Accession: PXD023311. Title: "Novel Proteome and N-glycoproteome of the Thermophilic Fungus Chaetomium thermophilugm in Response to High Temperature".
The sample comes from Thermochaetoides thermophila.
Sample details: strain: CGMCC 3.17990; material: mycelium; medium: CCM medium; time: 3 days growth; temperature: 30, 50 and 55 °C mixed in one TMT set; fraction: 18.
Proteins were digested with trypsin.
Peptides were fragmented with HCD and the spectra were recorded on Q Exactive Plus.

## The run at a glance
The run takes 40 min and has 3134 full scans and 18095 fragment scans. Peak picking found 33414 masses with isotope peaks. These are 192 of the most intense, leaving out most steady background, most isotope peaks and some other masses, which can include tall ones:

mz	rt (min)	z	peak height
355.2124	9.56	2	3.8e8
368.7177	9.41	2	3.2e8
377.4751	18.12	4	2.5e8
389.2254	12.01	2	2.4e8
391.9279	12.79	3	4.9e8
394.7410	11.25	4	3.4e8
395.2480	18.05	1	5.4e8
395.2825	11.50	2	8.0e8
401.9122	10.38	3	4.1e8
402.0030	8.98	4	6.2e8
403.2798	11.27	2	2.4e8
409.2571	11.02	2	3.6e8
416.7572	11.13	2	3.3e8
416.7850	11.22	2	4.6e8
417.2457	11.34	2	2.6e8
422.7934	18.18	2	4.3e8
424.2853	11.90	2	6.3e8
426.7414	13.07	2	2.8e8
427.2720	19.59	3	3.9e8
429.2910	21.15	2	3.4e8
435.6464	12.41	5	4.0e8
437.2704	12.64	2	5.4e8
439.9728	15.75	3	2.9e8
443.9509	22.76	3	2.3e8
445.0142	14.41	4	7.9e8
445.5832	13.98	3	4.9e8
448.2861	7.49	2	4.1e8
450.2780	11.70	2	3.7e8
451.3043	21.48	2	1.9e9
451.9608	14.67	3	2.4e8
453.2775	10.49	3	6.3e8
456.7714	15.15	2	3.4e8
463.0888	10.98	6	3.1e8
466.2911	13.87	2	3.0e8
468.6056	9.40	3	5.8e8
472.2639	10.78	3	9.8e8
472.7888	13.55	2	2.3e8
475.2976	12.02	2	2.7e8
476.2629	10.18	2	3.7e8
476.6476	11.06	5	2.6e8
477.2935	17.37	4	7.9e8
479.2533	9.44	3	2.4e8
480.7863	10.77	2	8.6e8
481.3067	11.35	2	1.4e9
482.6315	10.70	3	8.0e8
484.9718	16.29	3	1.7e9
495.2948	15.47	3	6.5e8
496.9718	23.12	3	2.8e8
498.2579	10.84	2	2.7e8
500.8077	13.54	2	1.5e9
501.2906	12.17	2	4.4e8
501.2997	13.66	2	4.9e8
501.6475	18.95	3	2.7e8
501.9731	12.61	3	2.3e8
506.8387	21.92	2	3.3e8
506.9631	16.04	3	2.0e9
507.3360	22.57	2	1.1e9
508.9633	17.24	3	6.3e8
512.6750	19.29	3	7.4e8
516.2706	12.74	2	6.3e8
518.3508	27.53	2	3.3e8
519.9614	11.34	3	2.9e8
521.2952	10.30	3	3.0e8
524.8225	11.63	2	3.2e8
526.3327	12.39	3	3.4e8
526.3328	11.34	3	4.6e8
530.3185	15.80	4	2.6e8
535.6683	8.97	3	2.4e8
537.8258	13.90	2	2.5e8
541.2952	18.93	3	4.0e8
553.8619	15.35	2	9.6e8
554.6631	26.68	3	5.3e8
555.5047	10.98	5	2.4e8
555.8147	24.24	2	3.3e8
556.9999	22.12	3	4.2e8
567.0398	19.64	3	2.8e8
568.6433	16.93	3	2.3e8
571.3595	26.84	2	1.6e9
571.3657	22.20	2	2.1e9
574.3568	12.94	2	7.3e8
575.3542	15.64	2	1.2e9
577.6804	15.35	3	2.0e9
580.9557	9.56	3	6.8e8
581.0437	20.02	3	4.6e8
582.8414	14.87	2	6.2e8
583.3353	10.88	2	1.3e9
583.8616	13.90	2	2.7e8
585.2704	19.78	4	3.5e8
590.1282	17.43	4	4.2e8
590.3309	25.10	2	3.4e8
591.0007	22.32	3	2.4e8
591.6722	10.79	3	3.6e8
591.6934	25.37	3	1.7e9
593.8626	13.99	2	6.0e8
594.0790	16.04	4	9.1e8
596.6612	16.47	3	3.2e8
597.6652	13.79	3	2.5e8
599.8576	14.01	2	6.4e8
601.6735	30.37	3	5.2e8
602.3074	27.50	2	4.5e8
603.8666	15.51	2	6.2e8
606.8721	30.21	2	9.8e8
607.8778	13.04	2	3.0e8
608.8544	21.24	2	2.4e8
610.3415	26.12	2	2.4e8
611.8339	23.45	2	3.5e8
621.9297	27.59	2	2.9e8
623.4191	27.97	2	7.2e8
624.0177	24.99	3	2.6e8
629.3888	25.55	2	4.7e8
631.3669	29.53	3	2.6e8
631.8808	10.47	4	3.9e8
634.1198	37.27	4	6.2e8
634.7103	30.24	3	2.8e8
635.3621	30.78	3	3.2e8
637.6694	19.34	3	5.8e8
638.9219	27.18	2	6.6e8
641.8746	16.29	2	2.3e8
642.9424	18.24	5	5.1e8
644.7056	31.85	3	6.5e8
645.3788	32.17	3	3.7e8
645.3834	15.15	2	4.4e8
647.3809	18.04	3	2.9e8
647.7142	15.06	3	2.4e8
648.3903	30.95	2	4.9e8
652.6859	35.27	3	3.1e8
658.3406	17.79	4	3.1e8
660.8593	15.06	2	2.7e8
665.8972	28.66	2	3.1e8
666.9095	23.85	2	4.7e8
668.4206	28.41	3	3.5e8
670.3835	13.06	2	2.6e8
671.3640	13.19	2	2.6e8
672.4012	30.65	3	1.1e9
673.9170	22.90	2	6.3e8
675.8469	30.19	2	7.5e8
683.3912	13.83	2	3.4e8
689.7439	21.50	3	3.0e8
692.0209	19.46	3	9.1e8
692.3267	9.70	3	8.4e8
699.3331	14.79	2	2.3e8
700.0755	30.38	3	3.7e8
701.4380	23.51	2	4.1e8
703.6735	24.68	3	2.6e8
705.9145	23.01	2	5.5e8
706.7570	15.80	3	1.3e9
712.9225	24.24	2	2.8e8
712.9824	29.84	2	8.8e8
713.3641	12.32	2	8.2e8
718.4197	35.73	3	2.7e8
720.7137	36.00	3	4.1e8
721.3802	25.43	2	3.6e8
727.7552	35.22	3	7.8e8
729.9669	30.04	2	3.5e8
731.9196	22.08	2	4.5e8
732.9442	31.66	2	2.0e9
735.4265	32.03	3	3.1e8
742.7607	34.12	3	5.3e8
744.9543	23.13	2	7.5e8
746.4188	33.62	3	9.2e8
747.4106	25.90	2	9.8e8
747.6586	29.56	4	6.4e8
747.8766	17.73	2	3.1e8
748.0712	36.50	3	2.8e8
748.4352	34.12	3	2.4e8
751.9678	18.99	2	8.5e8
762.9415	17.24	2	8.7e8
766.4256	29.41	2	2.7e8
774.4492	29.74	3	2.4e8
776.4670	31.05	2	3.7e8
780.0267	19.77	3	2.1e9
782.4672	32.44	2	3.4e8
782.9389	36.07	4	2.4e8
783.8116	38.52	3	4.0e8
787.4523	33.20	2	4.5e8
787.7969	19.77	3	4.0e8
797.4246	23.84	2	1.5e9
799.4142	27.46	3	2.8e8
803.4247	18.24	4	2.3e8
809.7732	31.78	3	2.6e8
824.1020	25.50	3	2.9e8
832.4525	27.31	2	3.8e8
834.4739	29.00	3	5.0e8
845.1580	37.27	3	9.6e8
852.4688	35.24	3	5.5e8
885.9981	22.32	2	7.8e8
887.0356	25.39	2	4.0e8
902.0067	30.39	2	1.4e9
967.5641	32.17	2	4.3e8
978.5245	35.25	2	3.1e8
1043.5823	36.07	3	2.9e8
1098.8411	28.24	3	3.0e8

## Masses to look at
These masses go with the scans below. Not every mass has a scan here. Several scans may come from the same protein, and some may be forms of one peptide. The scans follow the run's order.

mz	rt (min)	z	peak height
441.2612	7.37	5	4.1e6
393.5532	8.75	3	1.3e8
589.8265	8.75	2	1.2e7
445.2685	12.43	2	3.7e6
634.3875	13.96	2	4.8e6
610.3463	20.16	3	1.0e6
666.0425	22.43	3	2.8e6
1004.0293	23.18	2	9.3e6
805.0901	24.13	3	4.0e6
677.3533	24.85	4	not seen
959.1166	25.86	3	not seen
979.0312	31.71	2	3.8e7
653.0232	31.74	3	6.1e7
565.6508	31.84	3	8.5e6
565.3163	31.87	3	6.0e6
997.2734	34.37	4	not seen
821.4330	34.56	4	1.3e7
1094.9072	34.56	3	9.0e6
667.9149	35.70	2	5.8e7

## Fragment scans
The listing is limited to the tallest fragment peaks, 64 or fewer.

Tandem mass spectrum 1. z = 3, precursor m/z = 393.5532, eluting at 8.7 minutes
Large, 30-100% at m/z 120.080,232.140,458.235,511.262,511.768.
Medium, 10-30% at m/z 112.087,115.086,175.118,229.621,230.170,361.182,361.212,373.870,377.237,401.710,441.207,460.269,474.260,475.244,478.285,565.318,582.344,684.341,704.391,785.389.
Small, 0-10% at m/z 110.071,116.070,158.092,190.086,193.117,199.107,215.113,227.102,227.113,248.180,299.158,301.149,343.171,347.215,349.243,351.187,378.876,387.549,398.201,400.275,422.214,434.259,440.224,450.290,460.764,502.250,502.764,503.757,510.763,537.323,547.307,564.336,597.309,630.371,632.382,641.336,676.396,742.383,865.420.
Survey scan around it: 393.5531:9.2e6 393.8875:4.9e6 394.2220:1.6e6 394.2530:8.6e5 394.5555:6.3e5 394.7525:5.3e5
Rank 1: [+229.1629]-FTSRPEGR
Certainty: 0.99
Runners-up: none
Peak identities: 175.118 y1 | 232.140 y2 | 361.182 y3 | 458.235 y4 | 229.621 y4^2+ | 351.187 y6^2+ | 401.710 y7^2+ | 377.237 b1 | 478.285 b2 | 565.318 b3 | 361.212 b4^2+ | 474.260 b6^2+ | 158.092 y1-NH3 | 215.113 y2-NH3 | 343.171 y3-H2O | 440.224 y4-H2O | 441.207 y4-NH3 | 597.309 y5-NH3 | 299.158 y5-NH3^2+ | 684.341 y6-NH3 | 785.389 y7-NH3 | 547.307 b3-H2O | 704.391 b4-NH3 | 349.243 a1 | 450.290 a2 | 537.323 a3 | 387.549 p-H2O^3+ | 199.107 int. PE-CO | 227.102 int. PE | 112.087 R-NH3 immonium | 120.080 F immonium | 230.170 intact tag

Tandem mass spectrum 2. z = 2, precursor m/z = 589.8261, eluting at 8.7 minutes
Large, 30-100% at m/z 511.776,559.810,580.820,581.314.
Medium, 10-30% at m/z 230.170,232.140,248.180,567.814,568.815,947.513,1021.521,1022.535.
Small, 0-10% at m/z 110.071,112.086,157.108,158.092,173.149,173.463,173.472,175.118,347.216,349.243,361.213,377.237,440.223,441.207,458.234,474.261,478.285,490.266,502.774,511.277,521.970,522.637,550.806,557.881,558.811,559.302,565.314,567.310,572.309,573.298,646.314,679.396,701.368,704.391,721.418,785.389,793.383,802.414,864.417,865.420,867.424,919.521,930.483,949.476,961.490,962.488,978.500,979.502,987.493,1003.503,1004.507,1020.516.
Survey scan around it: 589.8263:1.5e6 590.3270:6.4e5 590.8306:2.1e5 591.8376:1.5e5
The same neutral mass as scan 1, at another charge and at about the same time. Shared peaks include scan 1's b1, b2, b3, b4^2+, b6^2+, y1, y2 and y4.
Rank 1: [+229.1629]-FTSRPEGR
Certainty: 0.99
Runners-up: none
Peak identities: 175.118 y1 | 232.140 y2 | 458.234 y4 | 701.368 y6 | 802.414 y7 | 377.237 b1 | 478.285 b2 | 565.314 b3 | 721.418 b4 | 361.213 b4^2+ | 947.513 b6 | 474.261 b6^2+ | 502.774 b7^2+ | 157.108 y1-H2O | 158.092 y1-NH3 | 440.223 y4-H2O | 441.207 y4-NH3 | 785.389 y7-NH3 | 704.391 b4-NH3 | 930.483 b6-NH3 | 349.243 a1 | 919.521 a6 | 580.820 p-H2O^2+ | 581.314 p-NH3^2+ | 112.086 R-NH3 immonium | 230.170 intact tag

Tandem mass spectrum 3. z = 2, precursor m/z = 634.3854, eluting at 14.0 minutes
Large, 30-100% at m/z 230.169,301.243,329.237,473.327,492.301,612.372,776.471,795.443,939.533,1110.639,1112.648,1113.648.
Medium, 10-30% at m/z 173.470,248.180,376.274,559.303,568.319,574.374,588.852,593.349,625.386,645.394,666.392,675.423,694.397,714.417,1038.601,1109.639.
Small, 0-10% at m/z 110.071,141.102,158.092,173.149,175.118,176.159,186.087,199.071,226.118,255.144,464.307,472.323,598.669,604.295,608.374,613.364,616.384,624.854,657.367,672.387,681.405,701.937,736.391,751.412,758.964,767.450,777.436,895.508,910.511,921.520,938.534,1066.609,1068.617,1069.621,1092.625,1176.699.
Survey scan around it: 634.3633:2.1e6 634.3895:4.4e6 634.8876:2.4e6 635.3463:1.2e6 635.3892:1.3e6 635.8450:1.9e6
Rank 1: not identified

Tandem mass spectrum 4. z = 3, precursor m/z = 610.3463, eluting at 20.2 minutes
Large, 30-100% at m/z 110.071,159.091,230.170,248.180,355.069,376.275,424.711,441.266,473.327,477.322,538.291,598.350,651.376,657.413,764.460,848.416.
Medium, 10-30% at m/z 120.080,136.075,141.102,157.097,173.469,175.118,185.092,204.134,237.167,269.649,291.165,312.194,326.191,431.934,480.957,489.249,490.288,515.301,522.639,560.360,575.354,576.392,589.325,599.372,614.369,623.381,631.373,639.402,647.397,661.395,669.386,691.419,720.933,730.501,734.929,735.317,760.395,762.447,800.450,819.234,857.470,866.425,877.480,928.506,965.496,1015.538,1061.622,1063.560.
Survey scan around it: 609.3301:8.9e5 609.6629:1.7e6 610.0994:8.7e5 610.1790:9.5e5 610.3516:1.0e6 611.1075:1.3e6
Rank 1: [+229.1629]-HGNIIWN[+0.9840]ADVTK[+229.1629] as its M+2 isotope
Certainty: 0.90
Runners-up: none
Peak identities: 376.275 y1 | 477.322 y2 | 576.392 y3 | 691.419 y4 | 762.447 y5 | 877.480 y6 | 1063.560 y7 | 538.291 b3 | 269.649 b3^2+ | 651.376 b4 | 326.191 b4^2+ | 764.460 b5 | 623.381 a4 | 110.071 H immonium | 159.091 W immonium | 230.170 intact tag

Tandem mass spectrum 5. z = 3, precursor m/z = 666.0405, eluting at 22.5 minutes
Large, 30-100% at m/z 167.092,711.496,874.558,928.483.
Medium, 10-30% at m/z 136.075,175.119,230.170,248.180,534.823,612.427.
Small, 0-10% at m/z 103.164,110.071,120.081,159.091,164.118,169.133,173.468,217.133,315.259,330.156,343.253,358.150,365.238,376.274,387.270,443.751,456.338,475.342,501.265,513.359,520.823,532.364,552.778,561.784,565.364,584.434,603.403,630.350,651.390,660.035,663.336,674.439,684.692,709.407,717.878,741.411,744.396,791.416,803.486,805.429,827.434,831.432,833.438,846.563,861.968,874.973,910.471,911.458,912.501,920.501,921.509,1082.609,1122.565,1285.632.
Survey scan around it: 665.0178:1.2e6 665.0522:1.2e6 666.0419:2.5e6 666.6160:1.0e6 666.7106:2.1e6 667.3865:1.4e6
Rank 1: [+229.1629]-IIGVVYH[+57.0215]PSNNELVR
Certainty: 0.90
Runners-up: none
Peak identities: 175.119 y1 | 387.270 y3 | 630.350 y5 | 744.396 y6 | 831.432 y7 | 928.483 y8 | 1122.565 y9 | 561.784 y9^2+ | 1285.632 y10 | 827.434 y14^2+ | 343.253 b1 | 456.338 b2 | 513.359 b3 | 612.427 b4 | 711.496 b5 | 874.558 b6 | 534.823 b7^2+ | 805.429 b12^2+ | 861.968 b13^2+ | 910.471 y8-H2O | 911.458 y8-NH3 | 552.778 y9-H2O^2+ | 315.259 a1 | 584.434 a4 | 846.563 a6 | 660.035 p-H2O^3+ | 330.156 int. YH[+57.0215]-CO | 358.150 int. YH[+57.0215] | 110.071 H immonium | 136.075 Y immonium | 230.170 intact tag

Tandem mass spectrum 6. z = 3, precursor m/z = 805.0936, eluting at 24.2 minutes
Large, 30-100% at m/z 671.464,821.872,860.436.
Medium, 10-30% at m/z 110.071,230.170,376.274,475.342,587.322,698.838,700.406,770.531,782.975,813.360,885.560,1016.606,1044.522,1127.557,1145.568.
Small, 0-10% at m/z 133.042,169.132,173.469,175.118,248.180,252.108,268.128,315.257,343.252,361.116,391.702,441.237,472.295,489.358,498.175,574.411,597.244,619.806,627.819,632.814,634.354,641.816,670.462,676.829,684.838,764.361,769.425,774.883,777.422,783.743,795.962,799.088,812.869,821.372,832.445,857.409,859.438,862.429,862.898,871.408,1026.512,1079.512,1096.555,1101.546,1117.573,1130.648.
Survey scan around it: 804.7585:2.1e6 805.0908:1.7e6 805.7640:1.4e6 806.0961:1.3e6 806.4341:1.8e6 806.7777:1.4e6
Rank 1: [+229.1629]-LEDLC[+57.0215]PSTHNMDVPVVK[+229.1629] as its M+1 isotope
Certainty: 0.99
Runners-up: none
Peak identities: 376.274 y1 | 475.342 y2 | 574.411 y3 | 671.464 y4 | 770.531 y5 | 885.560 y6 | 1016.606 y7 | 1130.648 y8 | 634.354 y9^2+ | 343.252 b1 | 472.295 b2 | 587.322 b3 | 700.406 b4 | 860.436 b5 | 1044.522 b7 | 1145.568 b8 | 641.816 b9^2+ | 698.838 b10^2+ | 764.361 b11^2+ | 821.872 b12^2+ | 871.408 b13^2+ | 1026.512 b7-H2O | 1127.557 b8-H2O | 632.814 b9-H2O^2+ | 812.869 b12-H2O^2+ | 813.360 b12-NH3^2+ | 862.898 b13-NH3^2+ | 315.257 a1 | 832.445 a5 | 1117.573 a8 | 799.088 p-NH3^3+ | 252.108 int. HN | 361.116 int. NMD | 498.175 int. HNMD | 110.071 H immonium | 133.042 C(cam) immonium | 230.170 intact tag

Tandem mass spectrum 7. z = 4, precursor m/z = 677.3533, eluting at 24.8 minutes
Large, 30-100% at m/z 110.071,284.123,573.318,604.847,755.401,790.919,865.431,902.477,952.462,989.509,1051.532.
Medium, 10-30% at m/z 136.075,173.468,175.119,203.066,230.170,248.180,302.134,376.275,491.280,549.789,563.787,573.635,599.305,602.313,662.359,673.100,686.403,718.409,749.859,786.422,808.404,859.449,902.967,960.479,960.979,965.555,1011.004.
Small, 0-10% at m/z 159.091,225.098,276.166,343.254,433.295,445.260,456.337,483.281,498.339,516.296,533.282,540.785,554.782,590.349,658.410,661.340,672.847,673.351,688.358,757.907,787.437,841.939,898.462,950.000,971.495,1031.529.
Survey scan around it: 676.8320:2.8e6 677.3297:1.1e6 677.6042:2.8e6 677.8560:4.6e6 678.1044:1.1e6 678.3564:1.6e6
Rank 1: [+229.1629]-TNAGLTDSHAWDSRPPSWPILR
Certainty: 0.99
Runners-up: none
Peak identities: 175.119 y1 | 498.339 y4 | 965.555 y8 | 483.281 y8^2+ | 604.847 y10^2+ | 662.359 y11^2+ | 755.401 y12^2+ | 790.919 y13^2+ | 859.449 y14^2+ | 902.967 y15^2+ | 602.313 y15^3+ | 960.479 y16^2+ | 1011.004 y17^2+ | 445.260 b2 | 516.296 b3 | 573.318 b4 | 686.403 b5 | 902.477 b7 | 989.509 b8 | 563.787 b9^2+ | 599.305 b10^2+ | 749.859 b12^2+ | 971.495 b8-H2O | 554.782 b9-H2O^2+ | 658.410 a5 | 672.847 p-H2O^4+ | 673.100 p-NH3^4+ | 203.066 int. DS | 225.098 int. SH | 110.071 H immonium | 159.091 W immonium | 230.170 intact tag | 673.351 p-NH3^4+ M+1 | 960.979 y16^2+ M+1

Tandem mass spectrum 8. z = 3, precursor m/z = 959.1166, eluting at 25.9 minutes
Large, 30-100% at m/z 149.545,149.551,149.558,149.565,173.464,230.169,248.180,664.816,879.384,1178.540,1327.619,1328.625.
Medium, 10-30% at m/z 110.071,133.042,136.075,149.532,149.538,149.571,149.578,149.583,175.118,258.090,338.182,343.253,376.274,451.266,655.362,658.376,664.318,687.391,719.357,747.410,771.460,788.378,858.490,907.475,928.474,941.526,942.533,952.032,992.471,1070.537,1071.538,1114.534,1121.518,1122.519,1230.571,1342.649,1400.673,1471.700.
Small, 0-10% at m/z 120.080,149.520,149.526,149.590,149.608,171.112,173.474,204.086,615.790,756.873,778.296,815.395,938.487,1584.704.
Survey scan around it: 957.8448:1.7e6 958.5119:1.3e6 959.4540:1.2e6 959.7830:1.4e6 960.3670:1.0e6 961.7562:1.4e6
Rank 1: [+229.1629]-LGM[+15.9949]GDC[+57.0215]LEGIDAAPC[+57.0215]YGYHVIYR
Certainty: 0.99
Runners-up: none
Peak identities: 175.118 y1 | 338.182 y2 | 451.266 y3 | 687.391 y5 | 907.475 y7 | 1070.537 y8 | 1230.571 y9 | 615.790 y9^2+ | 1327.619 y10 | 664.318 y10^2+ | 343.253 b1 | 719.357 b5 | 879.384 b6 | 992.471 b7 | 1121.518 b8 | 1178.540 b9 | 655.362 b5-CH4SO | 928.474 b7-CH4SO | 1114.534 b9-CH4SO | 1342.649 b11-CH4SO | 778.296 int. PC[+57.0215]YGYH | 110.071 H immonium | 133.042 C(cam) immonium | 136.075 Y immonium | 230.169 intact tag | 1071.538 y8 M+1 | 1328.625 y10 M+1

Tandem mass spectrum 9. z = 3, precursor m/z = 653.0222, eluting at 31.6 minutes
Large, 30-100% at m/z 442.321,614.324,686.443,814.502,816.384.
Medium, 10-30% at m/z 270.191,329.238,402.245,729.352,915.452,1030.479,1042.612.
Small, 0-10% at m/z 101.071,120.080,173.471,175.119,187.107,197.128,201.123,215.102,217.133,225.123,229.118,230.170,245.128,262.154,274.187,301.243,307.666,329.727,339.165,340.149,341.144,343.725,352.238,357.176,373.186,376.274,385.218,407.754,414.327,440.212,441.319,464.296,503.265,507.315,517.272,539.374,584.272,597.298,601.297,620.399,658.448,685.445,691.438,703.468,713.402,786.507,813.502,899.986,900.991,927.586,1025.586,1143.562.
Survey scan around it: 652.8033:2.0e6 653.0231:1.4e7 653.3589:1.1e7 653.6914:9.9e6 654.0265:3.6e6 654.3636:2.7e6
Rank 1: [+229.1629]-VLPFQLDVSDPDQVR
Certainty: 0.99
Runners-up: none
Peak identities: 175.119 y1 | 274.187 y2 | 402.245 y3 | 517.272 y4 | 614.324 y5 | 307.666 y5^2+ | 729.352 y6 | 816.384 y7 | 915.452 y8 | 1030.479 y9 | 1143.562 y10 | 329.238 b1 | 442.321 b2 | 539.374 b3 | 686.443 b4 | 814.502 b5 | 927.586 b6 | 1042.612 b7 | 385.218 y3-NH3 | 597.298 y5-NH3 | 1025.586 b7-NH3 | 301.243 a1 | 414.327 a2 | 658.448 a4 | 786.507 a5 | 187.107 int. VS | 201.123 int. LD-CO | 215.102 int. DV | 217.133 int. PF-CO | 229.118 int. LD | 245.128 int. PF | 341.144 int. PDQ | 357.176 int. QLD | 373.186 int. PFQ | 440.212 int. PDQV | 601.297 int. PFQLD | 101.071 Q immonium | 120.080 F immonium | 230.170 intact tag

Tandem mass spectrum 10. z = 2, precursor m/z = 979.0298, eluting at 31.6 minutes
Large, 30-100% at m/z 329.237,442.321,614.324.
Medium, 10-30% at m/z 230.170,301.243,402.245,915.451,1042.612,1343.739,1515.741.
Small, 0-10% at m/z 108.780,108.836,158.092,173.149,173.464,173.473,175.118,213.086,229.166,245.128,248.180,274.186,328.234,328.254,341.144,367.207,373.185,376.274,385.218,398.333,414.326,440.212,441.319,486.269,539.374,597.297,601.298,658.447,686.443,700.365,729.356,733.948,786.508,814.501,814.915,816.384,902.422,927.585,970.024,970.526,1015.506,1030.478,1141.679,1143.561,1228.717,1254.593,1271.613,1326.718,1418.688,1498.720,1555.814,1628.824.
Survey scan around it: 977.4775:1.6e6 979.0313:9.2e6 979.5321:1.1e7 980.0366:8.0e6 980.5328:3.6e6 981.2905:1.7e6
Same neutral mass as scan 9, in a different charge state and at about the same time. Shared peaks include scan 9's y2, y3, y5, y6, y7, y8, y9 and y10.
Rank 1: [+229.1629]-VLPFQLDVSDPDQVR
Certainty: 0.99
Runners-up: none
Peak identities: 175.118 y1 | 274.186 y2 | 402.245 y3 | 614.324 y5 | 729.356 y6 | 816.384 y7 | 915.451 y8 | 1030.478 y9 | 1143.561 y10 | 1271.613 y11 | 1418.688 y12 | 1515.741 y13 | 1628.824 y14 | 814.915 y14^2+ | 329.237 b1 | 442.321 b2 | 539.374 b3 | 686.443 b4 | 814.501 b5 | 927.585 b6 | 1042.612 b7 | 1141.679 b8 | 1228.717 b9 | 1343.739 b10 | 1555.814 b12 | 158.092 y1-NH3 | 385.218 y3-NH3 | 597.297 y5-NH3 | 1254.593 y11-NH3 | 1498.720 y13-NH3 | 1326.718 b10-NH3 | 301.243 a1 | 414.326 a2 | 658.447 a4 | 786.508 a5 | 970.024 p-H2O^2+ | 970.526 p-NH3^2+ | 213.086 int. DP | 245.128 int. PF | 341.144 int. PDQ | 373.185 int. PFQ | 440.212 int. PDQV | 486.269 int. LPFQ | 601.298 int. PFQLD | 700.365 int. PFQLDV | 230.170 intact tag

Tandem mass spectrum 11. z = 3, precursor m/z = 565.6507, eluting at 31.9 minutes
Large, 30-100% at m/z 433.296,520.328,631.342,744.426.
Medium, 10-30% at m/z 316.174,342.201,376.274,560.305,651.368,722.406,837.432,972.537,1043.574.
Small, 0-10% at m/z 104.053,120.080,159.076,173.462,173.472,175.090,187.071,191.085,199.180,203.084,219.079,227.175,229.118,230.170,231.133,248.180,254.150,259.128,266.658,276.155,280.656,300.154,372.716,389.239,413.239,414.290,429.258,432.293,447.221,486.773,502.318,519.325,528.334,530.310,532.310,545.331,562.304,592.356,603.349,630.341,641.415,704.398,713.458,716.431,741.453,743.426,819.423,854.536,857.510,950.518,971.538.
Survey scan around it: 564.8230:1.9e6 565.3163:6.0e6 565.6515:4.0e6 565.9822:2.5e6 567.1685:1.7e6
Rank 1: [+229.1629]-GC[+57.0215]LALLDAMSGK[+229.1629] as its M+1 isotope
Certainty: 0.99
Runners-up: none
Peak identities: 376.274 y1 | 433.296 y2 | 520.328 y3 | 651.368 y4 | 722.406 y5 | 837.432 y6 | 950.518 y7 | 447.221 b2 | 560.305 b3 | 631.342 b4 | 744.426 b5 | 857.510 b6 | 972.537 b7 | 1043.574 b8 | 502.318 y3-H2O | 704.398 y5-H2O | 819.423 y6-H2O | 603.349 a4 | 716.431 a5 | 159.076 int. DA-CO | 175.090 int. AM-CO | 187.071 int. DA | 191.085 int. MS-CO | 199.180 int. LL-CO | 203.084 int. AM | 219.079 int. MS | 227.175 int. LL | 229.118 int. LD | 300.154 int. LDA | 342.201 int. LLD | 413.239 int. ALLD | 104.053 M immonium | 230.170 intact tag

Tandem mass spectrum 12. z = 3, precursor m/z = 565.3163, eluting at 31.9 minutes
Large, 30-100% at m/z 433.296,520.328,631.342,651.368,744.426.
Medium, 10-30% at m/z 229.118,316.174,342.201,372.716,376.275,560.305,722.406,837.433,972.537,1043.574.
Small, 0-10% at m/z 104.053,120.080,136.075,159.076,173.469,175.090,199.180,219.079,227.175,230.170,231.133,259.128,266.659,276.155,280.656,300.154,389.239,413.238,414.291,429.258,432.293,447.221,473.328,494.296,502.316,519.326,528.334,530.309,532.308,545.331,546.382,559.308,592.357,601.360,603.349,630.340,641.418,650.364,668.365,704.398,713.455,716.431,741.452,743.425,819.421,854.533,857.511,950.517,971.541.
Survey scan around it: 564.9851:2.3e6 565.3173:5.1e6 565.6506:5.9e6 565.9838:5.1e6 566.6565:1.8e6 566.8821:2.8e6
Rank 1: [+229.1629]-GC[+57.0215]LALLDAMSGK[+229.1629]
Certainty: 0.99
Runners-up: none
Peak identities: 376.275 y1 | 433.296 y2 | 520.328 y3 | 651.368 y4 | 722.406 y5 | 837.433 y6 | 950.517 y7 | 532.308 y8^2+ | 447.221 b2 | 560.305 b3 | 631.342 b4 | 744.426 b5 | 857.511 b6 | 972.537 b7 | 1043.574 b8 | 502.316 y3-H2O | 704.398 y5-H2O | 819.421 y6-H2O | 603.349 a4 | 716.431 a5 | 559.308 p-H2O^3+ | 199.180 int. LL-CO | 219.079 int. MS | 227.175 int. LL | 229.118 int. LD | 300.154 int. LDA | 342.201 int. LLD | 413.238 int. ALLD | 104.053 M immonium | 230.170 intact tag

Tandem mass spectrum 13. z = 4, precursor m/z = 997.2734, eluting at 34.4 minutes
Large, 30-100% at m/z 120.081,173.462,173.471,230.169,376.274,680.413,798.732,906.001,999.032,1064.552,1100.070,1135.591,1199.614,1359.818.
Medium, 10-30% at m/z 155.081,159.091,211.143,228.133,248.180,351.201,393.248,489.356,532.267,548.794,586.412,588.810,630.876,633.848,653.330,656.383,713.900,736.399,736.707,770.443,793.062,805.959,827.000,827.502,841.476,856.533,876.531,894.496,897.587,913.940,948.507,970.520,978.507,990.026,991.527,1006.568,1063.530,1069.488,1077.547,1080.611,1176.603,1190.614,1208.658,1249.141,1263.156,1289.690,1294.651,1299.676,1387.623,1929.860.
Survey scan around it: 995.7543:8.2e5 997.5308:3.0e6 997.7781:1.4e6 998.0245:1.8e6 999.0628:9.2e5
Rank 1: AAFDEGK[+229.1629]DLLVTVQAAMGEEAAIDFK[+229.1629]ENTSK[+229.1629]
Certainty: 0.90
Runners-up: none
Peak identities: 376.274 y1 | 656.383 y7^2+ | 713.900 y8^2+ | 770.443 y9^2+ | 805.959 y10^2+ | 841.476 y11^2+ | 906.001 y12^2+ | 970.520 y13^2+ | 999.032 y14^2+ | 1064.552 y15^2+ | 1100.070 y16^2+ | 1135.591 y17^2+ | 1199.614 y18^2+ | 1249.141 y19^2+ | 1299.676 y20^2+ | 948.507 b7 | 1063.530 b8 | 532.267 b8^2+ | 1176.603 b9 | 588.810 b9^2+ | 1289.690 b10 | 894.496 b15^2+ | 990.026 y14-H2O^2+ | 1190.614 y18-H2O^2+ | 736.399 b12-H2O^2+ | 228.133 int. VQ | 120.081 F immonium | 230.169 intact tag

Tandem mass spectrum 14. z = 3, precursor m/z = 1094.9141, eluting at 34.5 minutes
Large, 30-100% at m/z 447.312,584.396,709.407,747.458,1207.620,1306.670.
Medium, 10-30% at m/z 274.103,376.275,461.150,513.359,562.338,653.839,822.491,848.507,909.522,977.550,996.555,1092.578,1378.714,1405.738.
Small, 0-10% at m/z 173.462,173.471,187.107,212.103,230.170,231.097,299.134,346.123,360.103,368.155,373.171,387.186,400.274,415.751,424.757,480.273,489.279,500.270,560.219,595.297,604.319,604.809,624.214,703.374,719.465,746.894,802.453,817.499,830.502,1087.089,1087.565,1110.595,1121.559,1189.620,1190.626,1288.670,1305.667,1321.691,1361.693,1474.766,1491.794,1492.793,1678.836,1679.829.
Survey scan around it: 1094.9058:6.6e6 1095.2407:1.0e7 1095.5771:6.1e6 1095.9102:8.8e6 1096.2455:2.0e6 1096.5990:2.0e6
Rank 1: [+229.1629]-GILAYTEDDVVSADLLGNPNSSIFDAK[+229.1629]
Certainty: 0.90
Runners-up: none
Peak identities: 376.275 y1 | 447.312 y2 | 562.338 y3 | 709.407 y4 | 822.491 y5 | 909.522 y6 | 996.555 y7 | 1110.595 y8 | 1321.691 y10 | 1378.714 y11 | 1491.794 y12 | 400.274 b2 | 513.359 b3 | 584.396 b4 | 747.458 b5 | 848.507 b6 | 977.550 b7 | 1092.578 b8 | 1306.670 b10 | 1405.738 b11 | 1678.836 b14 | 1190.626 y9-NH3 | 1361.693 y11-NH3 | 1087.565 y19-NH3^2+ | 830.502 b6-H2O | 1288.670 b10-H2O | 1474.766 b12-H2O | 719.465 a5 | 187.107 int. VS | 212.103 int. NP | 231.097 int. TE | 274.103 int. SAD | 299.134 int. PNS | 346.123 int. TED | 360.103 int. EDD | 373.171 int. VSAD | 387.186 int. SADL | 461.150 int. TEDD | 230.170 intact tag | 1492.793 y12 M+1 | 1679.829 b14 M+1

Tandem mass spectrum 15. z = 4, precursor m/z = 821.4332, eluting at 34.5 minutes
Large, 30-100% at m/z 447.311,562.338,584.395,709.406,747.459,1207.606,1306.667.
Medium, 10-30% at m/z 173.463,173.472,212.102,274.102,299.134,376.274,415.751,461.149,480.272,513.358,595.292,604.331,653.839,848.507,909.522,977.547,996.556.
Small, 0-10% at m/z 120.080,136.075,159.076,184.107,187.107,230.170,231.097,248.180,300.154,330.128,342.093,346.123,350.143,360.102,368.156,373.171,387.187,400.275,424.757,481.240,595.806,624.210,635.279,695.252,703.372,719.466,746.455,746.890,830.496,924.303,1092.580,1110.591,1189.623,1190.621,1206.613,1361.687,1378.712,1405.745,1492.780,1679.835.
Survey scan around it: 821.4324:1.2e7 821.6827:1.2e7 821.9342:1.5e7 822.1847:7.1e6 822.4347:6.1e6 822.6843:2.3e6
The same neutral mass as scan 14, in a different charge state and at about the same time. Recurring here: that scan's y1, y2, y3, y4, y6, y7, y8 and y11.
Rank 1: [+229.1629]-GILAYTEDDVVSADLLGNPNSSIFDAK[+229.1629]
Certainty: 0.99
Runners-up: none
Peak identities: 376.274 y1 | 447.311 y2 | 562.338 y3 | 709.406 y4 | 909.522 y6 | 996.556 y7 | 1110.591 y8 | 604.331 y9^2+ | 1378.712 y11 | 400.275 b2 | 513.358 b3 | 584.395 b4 | 747.459 b5 | 848.507 b6 | 977.547 b7 | 1092.580 b8 | 1207.606 b9 | 1306.667 b10 | 1405.745 b11 | 1492.780 b12 | 1190.621 y9-NH3 | 1361.687 y11-NH3 | 830.496 b6-H2O | 719.466 a5 | 159.076 int. SA | 184.107 int. NP-CO | 187.107 int. VS | 212.102 int. NP | 231.097 int. TE | 274.102 int. SAD | 299.134 int. PNS | 300.154 int. ADL | 330.128 int. DDV | 342.093 int. EDD-H2O | 346.123 int. TED | 360.102 int. EDD | 373.171 int. VSAD | 387.187 int. SADL | 461.149 int. TEDD | 120.080 F immonium | 136.075 Y immonium | 230.170 intact tag

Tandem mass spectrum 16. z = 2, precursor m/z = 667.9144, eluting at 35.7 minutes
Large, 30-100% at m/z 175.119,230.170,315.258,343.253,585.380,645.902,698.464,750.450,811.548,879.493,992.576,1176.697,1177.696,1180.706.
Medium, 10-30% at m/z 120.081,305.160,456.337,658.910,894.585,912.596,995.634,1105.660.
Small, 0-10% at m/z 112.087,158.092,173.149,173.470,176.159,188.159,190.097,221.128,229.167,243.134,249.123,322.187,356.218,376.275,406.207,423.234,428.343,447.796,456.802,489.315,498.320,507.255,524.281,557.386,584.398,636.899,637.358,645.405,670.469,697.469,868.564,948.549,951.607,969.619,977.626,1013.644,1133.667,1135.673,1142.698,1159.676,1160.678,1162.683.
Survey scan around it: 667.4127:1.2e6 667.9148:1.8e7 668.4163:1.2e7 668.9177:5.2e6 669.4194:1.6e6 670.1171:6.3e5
Rank 1: [+229.1629]-IIELLTTFR
Certainty: 0.99
Runners-up: none
Peak identities: 175.119 y1 | 322.187 y2 | 423.234 y3 | 524.281 y4 | 750.450 y6 | 879.493 y7 | 992.576 y8 | 343.253 b1 | 456.337 b2 | 585.380 b3 | 698.464 b4 | 811.548 b5 | 912.596 b6 | 1013.644 b7 | 158.092 y1-NH3 | 305.160 y2-NH3 | 406.207 y3-NH3 | 507.255 y4-NH3 | 894.585 b6-H2O | 995.634 b7-H2O | 1142.698 b8-H2O | 315.258 a1 | 428.343 a2 | 557.386 a3 | 670.469 a4 | 658.910 p-H2O^2+ | 221.128 int. TF-CO | 243.134 int. IE | 249.123 int. TF | 356.218 int. IEL | 112.087 R-NH3 immonium | 120.081 F immonium | 230.170 intact tag

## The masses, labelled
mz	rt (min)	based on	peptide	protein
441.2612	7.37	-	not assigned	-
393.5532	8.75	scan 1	[+229.1629]-FTSRPEGR	Squalene monooxygenase (G0S5A1)
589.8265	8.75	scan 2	[+229.1629]-FTSRPEGR	Squalene monooxygenase (G0S5A1)
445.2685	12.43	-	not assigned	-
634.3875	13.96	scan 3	not assigned	-
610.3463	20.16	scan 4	[+229.1629]-HGNIIWN[+0.9840]ADVTK[+229.1629] as its M+2 isotope	Squalene monooxygenase (G0S5A1)
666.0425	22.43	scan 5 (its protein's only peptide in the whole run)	[+229.1629]-IIGVVYH[+57.0215]PSNNELVR	40S ribosomal protein S8 (G0RY45) (rests on one peptide)
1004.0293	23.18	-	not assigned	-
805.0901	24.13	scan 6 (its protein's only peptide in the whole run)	[+229.1629]-LEDLC[+57.0215]PSTHNMDVPVVK[+229.1629] as its M+1 isotope	Eukaryotic translation initiation factor 5A (G0S8G5) (rests on one peptide)
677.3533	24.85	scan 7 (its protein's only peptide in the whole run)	[+229.1629]-TNAGLTDSHAWDSRPPSWPILR	Dolichyl-phosphate-mannose--protein mannosyltransferase (G0S0X1) (rests on one peptide)
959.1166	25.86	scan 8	[+229.1629]-LGM[+15.9949]GDC[+57.0215]LEGIDAAPC[+57.0215]YGYHVIYR	Squalene monooxygenase (G0S5A1)
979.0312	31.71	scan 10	[+229.1629]-VLPFQLDVSDPDQVR	Major facilitator superfamily (MFS) profile domain-containing protein (G0S5W4)
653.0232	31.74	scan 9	[+229.1629]-VLPFQLDVSDPDQVR	Major facilitator superfamily (MFS) profile domain-containing protein (G0S5W4)
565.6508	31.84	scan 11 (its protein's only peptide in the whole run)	[+229.1629]-GC[+57.0215]LALLDAMSGK[+229.1629] as its M+1 isotope	Uncharacterized protein (G0S944) (rests on one peptide)
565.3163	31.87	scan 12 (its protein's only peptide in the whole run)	[+229.1629]-GC[+57.0215]LALLDAMSGK[+229.1629]	Uncharacterized protein (G0S944) (rests on one peptide)
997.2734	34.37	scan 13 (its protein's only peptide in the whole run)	AAFDEGK[+229.1629]DLLVTVQAAMGEEAAIDFK[+229.1629]ENTSK[+229.1629]	Eukaryotic translation initiation factor 5A (G0S8G5) (rests on one peptide)
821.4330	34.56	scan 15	[+229.1629]-GILAYTEDDVVSADLLGNPNSSIFDAK[+229.1629]	Glyceraldehyde-3-phosphate dehydrogenase (G0RXZ8)
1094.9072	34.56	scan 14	[+229.1629]-GILAYTEDDVVSADLLGNPNSSIFDAK[+229.1629]	Glyceraldehyde-3-phosphate dehydrogenase (G0RXZ8)
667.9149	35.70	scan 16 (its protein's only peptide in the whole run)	[+229.1629]-IIELLTTFR	Protein transport protein SEC24 (G0SB06) (rests on one peptide)

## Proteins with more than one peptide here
- Scans 1, 2, 4 and 8: 3 peptides of Squalene monooxygenase (CTHT_0032780, G0S5A1, Chaetomium thermophilum). These scans cover residues 78-100 and 114-133 of its 499 residues.
- Scans 6 and 13: 2 peptides of Eukaryotic translation initiation factor 5A (CTHT_0029800, G0S8G5, Chaetomium thermophilum). These scans cover residues 73-89 and 130-160 of its 160 residues.